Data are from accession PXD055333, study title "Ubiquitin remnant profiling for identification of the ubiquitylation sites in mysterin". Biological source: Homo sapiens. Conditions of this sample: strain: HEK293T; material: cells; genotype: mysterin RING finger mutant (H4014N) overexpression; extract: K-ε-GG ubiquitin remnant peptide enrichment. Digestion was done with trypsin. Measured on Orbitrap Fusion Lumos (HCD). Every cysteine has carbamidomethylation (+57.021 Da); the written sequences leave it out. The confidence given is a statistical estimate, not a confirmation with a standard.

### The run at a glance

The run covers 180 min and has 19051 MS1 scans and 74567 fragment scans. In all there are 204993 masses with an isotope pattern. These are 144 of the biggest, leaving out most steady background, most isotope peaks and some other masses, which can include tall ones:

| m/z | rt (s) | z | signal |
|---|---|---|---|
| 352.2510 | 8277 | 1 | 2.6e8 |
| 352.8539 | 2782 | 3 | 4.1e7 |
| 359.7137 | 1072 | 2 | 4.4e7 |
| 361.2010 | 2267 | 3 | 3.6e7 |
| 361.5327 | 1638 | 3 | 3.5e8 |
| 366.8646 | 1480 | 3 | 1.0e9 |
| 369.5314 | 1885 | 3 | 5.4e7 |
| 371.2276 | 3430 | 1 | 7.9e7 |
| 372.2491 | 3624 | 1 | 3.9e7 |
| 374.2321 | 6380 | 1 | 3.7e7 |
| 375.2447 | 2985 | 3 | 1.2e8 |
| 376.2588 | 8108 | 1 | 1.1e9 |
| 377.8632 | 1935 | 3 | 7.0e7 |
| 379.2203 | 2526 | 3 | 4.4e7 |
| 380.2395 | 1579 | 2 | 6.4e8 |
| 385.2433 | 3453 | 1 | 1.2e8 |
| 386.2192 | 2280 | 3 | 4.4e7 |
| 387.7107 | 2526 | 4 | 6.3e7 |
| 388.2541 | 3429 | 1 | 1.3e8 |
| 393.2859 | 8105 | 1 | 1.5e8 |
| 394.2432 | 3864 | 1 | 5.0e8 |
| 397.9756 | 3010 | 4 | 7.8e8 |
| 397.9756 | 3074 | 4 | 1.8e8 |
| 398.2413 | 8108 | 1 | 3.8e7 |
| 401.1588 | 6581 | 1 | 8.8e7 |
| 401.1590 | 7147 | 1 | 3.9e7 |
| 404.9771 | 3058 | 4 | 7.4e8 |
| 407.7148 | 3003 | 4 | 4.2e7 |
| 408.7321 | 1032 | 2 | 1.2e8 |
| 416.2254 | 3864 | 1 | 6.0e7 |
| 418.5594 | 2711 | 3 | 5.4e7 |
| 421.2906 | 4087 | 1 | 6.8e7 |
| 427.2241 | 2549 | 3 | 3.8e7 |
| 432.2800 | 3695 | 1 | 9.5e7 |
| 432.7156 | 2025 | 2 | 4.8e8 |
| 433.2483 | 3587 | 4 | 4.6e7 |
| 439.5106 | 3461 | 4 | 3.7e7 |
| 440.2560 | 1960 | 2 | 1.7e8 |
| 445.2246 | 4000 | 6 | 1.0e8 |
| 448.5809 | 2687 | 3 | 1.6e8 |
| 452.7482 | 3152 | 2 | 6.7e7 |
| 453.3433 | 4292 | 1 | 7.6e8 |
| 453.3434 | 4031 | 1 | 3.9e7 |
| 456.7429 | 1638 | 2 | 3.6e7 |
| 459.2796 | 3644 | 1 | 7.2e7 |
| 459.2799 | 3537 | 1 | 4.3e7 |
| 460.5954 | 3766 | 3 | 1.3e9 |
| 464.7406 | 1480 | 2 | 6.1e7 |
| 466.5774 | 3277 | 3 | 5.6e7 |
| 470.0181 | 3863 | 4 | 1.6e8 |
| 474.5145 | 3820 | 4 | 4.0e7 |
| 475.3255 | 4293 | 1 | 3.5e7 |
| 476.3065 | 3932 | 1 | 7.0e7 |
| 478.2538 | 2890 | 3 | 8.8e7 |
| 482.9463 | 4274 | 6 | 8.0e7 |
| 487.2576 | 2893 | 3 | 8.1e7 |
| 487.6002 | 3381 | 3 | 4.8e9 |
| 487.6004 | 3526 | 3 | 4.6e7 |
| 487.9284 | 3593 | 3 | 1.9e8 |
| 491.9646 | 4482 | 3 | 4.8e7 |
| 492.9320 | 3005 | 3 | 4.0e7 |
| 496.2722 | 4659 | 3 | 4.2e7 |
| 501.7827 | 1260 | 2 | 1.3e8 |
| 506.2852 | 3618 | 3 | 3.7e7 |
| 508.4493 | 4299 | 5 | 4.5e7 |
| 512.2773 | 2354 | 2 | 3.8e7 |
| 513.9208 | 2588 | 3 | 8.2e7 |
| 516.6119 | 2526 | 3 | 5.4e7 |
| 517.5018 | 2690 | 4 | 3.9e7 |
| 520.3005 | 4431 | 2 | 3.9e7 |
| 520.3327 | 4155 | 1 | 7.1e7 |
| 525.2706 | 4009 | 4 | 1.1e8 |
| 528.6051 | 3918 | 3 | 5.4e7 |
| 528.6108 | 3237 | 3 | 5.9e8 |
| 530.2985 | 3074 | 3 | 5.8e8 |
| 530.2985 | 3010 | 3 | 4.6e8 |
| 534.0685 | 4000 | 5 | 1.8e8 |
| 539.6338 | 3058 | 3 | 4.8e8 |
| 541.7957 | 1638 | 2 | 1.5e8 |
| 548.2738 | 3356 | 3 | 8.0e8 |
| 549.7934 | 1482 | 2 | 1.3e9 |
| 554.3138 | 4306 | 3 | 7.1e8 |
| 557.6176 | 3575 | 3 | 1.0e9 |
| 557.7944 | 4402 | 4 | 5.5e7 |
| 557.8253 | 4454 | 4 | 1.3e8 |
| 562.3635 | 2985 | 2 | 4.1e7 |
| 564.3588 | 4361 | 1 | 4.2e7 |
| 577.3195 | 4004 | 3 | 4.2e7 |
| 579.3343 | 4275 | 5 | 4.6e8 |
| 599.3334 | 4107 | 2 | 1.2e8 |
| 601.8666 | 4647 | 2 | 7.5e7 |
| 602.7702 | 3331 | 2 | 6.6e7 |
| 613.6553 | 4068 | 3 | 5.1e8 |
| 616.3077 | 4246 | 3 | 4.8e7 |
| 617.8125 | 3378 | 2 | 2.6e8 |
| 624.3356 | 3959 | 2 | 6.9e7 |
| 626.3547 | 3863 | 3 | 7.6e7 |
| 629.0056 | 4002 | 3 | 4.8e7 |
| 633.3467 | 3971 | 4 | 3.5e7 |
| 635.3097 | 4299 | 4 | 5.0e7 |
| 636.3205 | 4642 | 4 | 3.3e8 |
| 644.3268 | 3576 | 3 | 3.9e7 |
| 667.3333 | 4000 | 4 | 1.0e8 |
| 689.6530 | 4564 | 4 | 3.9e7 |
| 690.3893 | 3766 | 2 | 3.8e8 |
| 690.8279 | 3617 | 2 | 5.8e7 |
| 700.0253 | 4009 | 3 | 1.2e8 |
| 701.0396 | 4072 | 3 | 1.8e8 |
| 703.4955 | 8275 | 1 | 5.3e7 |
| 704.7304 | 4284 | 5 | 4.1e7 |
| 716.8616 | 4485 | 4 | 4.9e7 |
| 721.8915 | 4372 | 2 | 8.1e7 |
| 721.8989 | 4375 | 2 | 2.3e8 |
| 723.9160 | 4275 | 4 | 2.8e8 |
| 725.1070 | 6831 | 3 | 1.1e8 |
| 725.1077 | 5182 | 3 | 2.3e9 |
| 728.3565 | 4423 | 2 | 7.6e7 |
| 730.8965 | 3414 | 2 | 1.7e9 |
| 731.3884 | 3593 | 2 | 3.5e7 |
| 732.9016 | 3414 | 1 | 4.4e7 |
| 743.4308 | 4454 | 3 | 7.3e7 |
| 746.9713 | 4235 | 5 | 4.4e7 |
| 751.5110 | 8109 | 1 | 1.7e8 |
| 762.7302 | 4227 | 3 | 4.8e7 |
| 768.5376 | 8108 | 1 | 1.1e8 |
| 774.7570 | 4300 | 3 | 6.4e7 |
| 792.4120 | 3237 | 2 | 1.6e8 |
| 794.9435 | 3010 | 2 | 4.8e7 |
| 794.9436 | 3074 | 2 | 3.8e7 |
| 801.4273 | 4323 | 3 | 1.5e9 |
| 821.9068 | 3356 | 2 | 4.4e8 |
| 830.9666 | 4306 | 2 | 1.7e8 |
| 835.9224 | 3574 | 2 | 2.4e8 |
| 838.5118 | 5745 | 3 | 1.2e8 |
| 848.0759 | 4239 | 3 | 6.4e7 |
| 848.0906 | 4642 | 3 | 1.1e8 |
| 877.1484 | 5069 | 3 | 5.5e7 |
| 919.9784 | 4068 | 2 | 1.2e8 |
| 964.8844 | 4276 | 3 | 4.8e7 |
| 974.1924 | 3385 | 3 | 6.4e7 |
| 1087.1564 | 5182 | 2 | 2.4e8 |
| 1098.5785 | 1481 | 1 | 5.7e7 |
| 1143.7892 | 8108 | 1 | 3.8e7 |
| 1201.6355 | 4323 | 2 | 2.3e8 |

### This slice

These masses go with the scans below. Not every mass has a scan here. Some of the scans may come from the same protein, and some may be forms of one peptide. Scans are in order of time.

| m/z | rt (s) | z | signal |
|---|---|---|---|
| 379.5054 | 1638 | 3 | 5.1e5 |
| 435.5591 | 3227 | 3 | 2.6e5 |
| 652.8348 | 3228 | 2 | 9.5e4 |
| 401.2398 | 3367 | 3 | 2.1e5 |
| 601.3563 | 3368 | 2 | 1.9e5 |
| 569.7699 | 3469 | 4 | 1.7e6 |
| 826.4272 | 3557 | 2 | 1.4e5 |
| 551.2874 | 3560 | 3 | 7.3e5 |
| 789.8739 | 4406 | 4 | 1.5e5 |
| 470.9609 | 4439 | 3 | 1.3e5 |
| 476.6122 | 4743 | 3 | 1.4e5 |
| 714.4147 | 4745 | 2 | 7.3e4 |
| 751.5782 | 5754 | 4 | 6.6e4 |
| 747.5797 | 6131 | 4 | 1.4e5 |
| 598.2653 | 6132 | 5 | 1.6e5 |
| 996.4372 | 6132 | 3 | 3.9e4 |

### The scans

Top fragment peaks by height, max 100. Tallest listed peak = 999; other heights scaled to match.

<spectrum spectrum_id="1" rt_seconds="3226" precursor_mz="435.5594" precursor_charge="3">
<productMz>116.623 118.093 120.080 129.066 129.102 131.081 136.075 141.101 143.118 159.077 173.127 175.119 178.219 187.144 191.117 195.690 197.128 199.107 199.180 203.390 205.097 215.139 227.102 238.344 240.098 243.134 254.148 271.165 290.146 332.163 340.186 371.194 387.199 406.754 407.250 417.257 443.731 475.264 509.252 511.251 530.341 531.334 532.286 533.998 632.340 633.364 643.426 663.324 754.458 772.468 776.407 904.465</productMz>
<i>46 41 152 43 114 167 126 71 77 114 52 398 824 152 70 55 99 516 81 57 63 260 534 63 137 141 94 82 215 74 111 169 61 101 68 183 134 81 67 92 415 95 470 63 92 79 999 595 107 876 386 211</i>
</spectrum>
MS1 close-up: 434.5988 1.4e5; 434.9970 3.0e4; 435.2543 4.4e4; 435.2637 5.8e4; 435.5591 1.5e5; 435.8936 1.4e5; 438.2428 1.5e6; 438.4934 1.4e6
Ranked matches:
* GTLEQIMK(gg)DR, probability 99%
What each peak is:
131.081  a_2
159.077  b_2
175.119  y_1
254.148  b_3-H2O
290.146  y_2
332.163  y_4 2+
371.194  int LEQ
443.731  y_6-H2O 2+
511.251  b_5-H2O
532.286  y_3
663.324  y_4
776.407  y_5
904.465  y_6

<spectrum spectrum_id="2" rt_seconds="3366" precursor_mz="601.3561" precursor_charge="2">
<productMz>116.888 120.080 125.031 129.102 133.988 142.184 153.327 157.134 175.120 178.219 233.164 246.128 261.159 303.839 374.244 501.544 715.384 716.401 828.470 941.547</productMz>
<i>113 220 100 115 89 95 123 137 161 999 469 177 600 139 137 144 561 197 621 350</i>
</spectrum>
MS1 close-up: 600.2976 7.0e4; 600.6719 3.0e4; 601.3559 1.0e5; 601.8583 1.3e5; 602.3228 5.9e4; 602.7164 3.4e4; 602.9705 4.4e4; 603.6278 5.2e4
Ranked matches:
* FLILNPSK(gg)R, probability 99%
What each peak is:
120.080  Imm-F
175.120  y_1
233.164  a_2
261.159  b_2
374.244  b_3
715.384  y_5
828.470  y_6
941.547  y_7

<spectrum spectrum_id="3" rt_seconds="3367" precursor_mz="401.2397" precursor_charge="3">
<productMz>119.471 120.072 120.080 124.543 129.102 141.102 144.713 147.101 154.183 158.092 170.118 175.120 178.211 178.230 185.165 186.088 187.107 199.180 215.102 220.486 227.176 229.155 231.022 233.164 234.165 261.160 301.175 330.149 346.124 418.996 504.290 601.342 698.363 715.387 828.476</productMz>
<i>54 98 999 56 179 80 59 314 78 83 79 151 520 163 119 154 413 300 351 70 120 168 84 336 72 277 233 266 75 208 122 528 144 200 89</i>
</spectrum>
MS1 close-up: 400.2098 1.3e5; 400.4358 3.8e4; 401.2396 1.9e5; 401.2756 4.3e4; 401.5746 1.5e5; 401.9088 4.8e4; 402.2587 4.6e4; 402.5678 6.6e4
Same neutral mass as scan 2, in a different charge state and at about the same time. Shared peaks include scan 2's b_2, y_1, y_5 and y_6.
Ranked matches:
* FLILNPSK(gg)R, probability 99%
What each peak is:
120.080  Imm-F
158.092  y_1-NH3
175.120  y_1
199.180  int LI-CO
227.176  int LI
233.164  a_2
261.160  b_2
301.175  y_4 2+
504.290  y_3
601.342  y_4
698.363  y_5-NH3
715.387  y_5
828.476  y_6

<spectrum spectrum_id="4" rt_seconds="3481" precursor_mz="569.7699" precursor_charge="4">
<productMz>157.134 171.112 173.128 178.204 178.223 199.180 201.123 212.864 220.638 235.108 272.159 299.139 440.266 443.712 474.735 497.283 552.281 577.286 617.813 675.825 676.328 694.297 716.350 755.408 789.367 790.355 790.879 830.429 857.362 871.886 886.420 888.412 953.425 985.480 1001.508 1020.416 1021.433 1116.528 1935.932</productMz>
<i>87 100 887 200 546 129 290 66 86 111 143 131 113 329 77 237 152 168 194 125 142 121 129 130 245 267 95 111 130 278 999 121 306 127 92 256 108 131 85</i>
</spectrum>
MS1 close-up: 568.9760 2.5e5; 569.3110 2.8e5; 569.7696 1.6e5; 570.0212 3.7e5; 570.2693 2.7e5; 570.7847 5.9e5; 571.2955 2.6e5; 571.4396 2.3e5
Ranked matches:
* SIAVYYDNPHMVPPDK(gg)CR, probability 99%
What each peak is:
171.112  int AV
173.128  a_2
201.123  b_2
272.159  b_3
443.712  y_6 2+
577.286  y_3
675.825  y_10 2+
676.328  y_10 2+ 13C
789.367  y_5
790.355  y_12 2+
871.886  y_13 2+
886.420  y_6
953.425  y_14 2+
985.480  y_7
1116.528  y_8

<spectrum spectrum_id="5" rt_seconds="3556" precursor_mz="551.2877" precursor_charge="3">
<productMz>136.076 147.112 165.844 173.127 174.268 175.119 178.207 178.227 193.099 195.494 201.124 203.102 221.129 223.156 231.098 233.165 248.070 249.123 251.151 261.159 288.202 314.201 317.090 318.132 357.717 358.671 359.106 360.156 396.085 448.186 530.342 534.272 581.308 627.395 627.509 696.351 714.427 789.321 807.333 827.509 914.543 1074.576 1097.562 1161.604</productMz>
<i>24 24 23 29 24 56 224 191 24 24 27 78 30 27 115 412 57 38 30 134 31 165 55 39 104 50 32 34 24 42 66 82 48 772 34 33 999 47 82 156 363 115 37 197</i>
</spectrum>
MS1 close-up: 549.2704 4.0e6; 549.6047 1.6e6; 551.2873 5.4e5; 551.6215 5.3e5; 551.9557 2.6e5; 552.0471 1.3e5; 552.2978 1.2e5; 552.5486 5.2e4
Ranked matches:
* LFTESCSISPK(gg)LR, probability 99%
What each peak is:
173.127  int SI-CO
175.119  y_1
201.124  int SI
203.102  int TE-CO
221.129  int FT-CO
231.098  int TE
233.165  a_2
248.070  int SC
249.123  int FT
261.159  b_2
288.202  y_2
314.201  y_4 2+
318.132  int TES
357.717  y_5 2+
448.186  int SCSI
530.342  y_3
581.308  y_9 2+
627.395  y_4
696.351  y_11 2+
714.427  y_5
807.333  b_7-H2O
827.509  y_6
914.543  y_7
1074.576  y_8
1161.604  y_9

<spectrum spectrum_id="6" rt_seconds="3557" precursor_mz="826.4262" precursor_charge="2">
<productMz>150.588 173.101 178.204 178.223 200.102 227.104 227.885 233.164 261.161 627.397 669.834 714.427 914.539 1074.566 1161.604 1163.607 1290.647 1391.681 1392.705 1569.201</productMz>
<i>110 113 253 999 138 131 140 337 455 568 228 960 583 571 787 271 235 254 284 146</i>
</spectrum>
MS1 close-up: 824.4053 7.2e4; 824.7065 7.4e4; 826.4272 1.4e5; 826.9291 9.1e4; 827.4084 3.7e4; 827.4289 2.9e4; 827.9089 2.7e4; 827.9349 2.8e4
The same neutral mass as scan 5, at another charge and at about the same time. Shared peaks include scan 5's b_2, y_4, y_5, y_7, y_8 and y_9.
Ranked matches:
* LFTESCSISPK(gg)LR, probability 99%
What each peak is:
233.164  a_2
261.161  b_2
627.397  y_4
714.427  y_5
914.539  y_7
1074.566  y_8
1161.604  y_9
1290.647  y_10
1391.681  y_11

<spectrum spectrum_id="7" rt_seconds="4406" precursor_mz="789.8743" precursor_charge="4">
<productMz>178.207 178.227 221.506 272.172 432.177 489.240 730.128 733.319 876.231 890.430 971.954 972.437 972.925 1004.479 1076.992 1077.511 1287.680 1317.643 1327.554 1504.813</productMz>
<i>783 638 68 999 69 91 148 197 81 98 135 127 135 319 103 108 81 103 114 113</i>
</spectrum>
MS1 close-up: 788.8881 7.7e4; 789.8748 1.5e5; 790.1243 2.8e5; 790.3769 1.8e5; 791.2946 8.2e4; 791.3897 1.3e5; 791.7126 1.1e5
Ranked matches:
* WMNVGHEDDELKPYVEPLPDYK(gg)DPR, probability 60%
* none of these, probability 40%
What each peak is:
272.172  y_2
432.177  b_3
733.319  int PDYK(gg)D
971.954  b_16 2+
1004.479  y_7
1076.992  b_18 2+

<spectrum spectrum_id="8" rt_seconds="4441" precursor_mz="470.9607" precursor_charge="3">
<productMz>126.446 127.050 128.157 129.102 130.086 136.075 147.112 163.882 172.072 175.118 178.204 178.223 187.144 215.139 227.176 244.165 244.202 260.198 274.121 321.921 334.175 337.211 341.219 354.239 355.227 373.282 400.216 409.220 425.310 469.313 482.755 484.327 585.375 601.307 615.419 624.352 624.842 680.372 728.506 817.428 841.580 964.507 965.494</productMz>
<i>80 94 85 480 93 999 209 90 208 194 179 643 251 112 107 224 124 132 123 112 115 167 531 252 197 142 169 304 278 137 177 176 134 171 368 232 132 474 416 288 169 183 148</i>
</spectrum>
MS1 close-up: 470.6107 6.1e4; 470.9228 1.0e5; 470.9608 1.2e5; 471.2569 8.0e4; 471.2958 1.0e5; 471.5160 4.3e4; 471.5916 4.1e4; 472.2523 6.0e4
Ranked matches:
* GNTISPIIK(gg)LLK, probability 99%
What each peak is:
129.102  y_1-H2O
130.086  y_1-NH3
147.112  y_1
172.072  b_2
187.144  y_3 2+
260.198  y_2
373.282  y_3
469.313  int IIK(gg)
615.419  y_4
728.506  y_5
841.580  y_6

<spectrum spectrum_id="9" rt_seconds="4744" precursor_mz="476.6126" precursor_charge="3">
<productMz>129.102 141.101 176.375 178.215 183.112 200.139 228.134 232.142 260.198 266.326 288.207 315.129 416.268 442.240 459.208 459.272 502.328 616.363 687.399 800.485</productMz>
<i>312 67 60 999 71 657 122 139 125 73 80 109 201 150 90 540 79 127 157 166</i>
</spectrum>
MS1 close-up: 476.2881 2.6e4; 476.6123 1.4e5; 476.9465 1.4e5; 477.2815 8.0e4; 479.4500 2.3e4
Ranked matches:
* NIASK(gg)IANELKL, probability 99%
What each peak is:
200.139  a_2
228.134  b_2
260.198  y_2
315.129  int ANE
502.328  y_4
616.363  y_5
687.399  y_6
800.485  y_7

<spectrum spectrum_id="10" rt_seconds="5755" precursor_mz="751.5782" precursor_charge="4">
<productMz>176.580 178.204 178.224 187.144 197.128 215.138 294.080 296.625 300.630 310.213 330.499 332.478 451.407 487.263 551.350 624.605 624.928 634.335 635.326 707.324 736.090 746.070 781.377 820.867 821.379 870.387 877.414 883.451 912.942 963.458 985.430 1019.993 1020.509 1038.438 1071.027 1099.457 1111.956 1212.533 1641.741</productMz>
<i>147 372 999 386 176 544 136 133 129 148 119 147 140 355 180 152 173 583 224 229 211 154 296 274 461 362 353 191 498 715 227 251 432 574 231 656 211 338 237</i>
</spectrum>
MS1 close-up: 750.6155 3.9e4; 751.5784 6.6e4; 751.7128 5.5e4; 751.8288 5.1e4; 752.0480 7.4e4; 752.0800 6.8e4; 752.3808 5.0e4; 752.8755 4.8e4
Ranked matches:
* DGHQSSHGDIFSHFFGDFGFM(ox)FGGTPR, probability 60%
* none of these, probability 40%
What each peak is:
487.263  y_5
624.605  b_17 3+
634.335  y_6
781.377  y_7
985.430  y_17 2+
1038.438  b_19 2+
1111.956  b_20 2+

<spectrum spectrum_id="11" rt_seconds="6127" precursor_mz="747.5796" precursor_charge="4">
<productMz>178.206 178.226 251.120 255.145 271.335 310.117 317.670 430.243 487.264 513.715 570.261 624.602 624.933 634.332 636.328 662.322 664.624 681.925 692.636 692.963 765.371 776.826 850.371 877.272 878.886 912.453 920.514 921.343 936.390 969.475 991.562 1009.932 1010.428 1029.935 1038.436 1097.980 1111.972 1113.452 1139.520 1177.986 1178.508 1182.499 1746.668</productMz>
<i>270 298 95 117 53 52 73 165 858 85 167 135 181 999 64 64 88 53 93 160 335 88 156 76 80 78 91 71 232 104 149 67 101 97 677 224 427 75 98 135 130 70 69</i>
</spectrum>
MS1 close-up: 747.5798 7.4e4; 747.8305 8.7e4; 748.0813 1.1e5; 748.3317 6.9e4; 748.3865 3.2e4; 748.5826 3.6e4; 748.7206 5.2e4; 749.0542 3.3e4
Ranked matches:
* DGHQSSHGDIFSHFFGDFGFMFGGTPR, probability 90%
What each peak is:
255.145  y_2-NH3
310.117  b_3
317.670  y_6 2+
430.243  y_4
487.264  y_5
624.602  b_17 3+
624.933  b_17 3+ 13C
634.332  y_6
692.636  b_19 3+
765.371  y_7
776.826  b_14 2+
850.371  b_15 2+
878.886  b_16 2+
912.453  y_8
921.343  b_9
936.390  b_17 2+
969.475  y_9
1009.932  b_18 2+
1010.428  b_18 2+ 13C
1029.935  b_19-NH3 2+
1038.436  b_19 2+
1111.972  b_20 2+

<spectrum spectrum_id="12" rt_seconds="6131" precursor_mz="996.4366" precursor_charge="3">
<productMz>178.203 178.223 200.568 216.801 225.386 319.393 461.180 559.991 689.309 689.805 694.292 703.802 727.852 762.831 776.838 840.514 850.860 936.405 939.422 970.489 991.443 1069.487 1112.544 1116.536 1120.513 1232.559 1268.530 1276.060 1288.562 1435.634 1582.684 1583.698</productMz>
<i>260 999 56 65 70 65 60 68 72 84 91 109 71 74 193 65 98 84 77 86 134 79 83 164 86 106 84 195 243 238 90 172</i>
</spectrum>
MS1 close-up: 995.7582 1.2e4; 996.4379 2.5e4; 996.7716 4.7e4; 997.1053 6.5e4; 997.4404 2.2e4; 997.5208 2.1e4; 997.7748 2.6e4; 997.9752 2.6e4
Ranked matches:
* DGHQSSHGDIFSHFFGDFGFMFGGTPR, probability 60%
* none of these, probability 40%
What each peak is:
461.180  b_9 2+
694.292  b_13-H2O 2+
776.838  b_14 2+
936.405  b_17 2+
1116.536  y_10
1268.530  b_12
1288.562  y_12
1435.634  y_13
1582.684  y_14

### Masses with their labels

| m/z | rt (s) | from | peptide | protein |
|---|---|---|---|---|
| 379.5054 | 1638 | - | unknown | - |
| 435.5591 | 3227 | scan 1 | GTLEQIMK(gg)DR | MARK2 (or a close relative) |
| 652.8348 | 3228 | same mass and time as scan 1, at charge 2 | GTLEQIMK(gg)DR | MARK2 (or a close relative) |
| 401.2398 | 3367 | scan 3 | FLILNPSK(gg)R | MARK2 |
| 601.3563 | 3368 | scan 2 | FLILNPSK(gg)R | MARK2 |
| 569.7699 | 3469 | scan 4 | SIAVYYDNPHMVPPDK(gg)CR | TEX264 |
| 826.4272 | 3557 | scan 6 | LFTESCSISPK(gg)LR | TEX264 |
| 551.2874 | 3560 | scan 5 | LFTESCSISPK(gg)LR | TEX264 |
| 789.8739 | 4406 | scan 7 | WMNVGHEDDELKPYVEPLPDYK(gg)DPR (uncertain) | MARK2, if the peptide is right |
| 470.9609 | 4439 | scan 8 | GNTISPIIK(gg)LLK | PPAT |
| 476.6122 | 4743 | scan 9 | NIASK(gg)IANELKL | MARK2 (or a close relative) |
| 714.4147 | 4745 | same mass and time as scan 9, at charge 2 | NIASK(gg)IANELKL | MARK2 (or a close relative) |
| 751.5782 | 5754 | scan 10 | DGHQSSHGDIFSHFFGDFGFM(ox)FGGTPR (uncertain) | DNAJB11, if the peptide is right |
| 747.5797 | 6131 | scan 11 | DGHQSSHGDIFSHFFGDFGFMFGGTPR | DNAJB11 |
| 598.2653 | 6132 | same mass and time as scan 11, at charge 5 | DGHQSSHGDIFSHFFGDFGFMFGGTPR | DNAJB11 |
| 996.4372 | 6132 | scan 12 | DGHQSSHGDIFSHFFGDFGFMFGGTPR (uncertain) | DNAJB11, if the peptide is right |

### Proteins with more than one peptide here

- Scans 1, 2, 3 and 9: 3 peptides of Serine/threonine-protein kinase MARK2 (MARK2, Q7KZI7). These scans cover residues 284-302 and 777-788 of its 788 residues. 2 of the peptides could also come from a close relative. Scan 7 may belong here too.
- Scans 4, 5 and 6: 2 peptides of Testis-expressed protein 264 (TEX264, Q9Y6I9). These scans cover residues 63-93 of its 313 residues.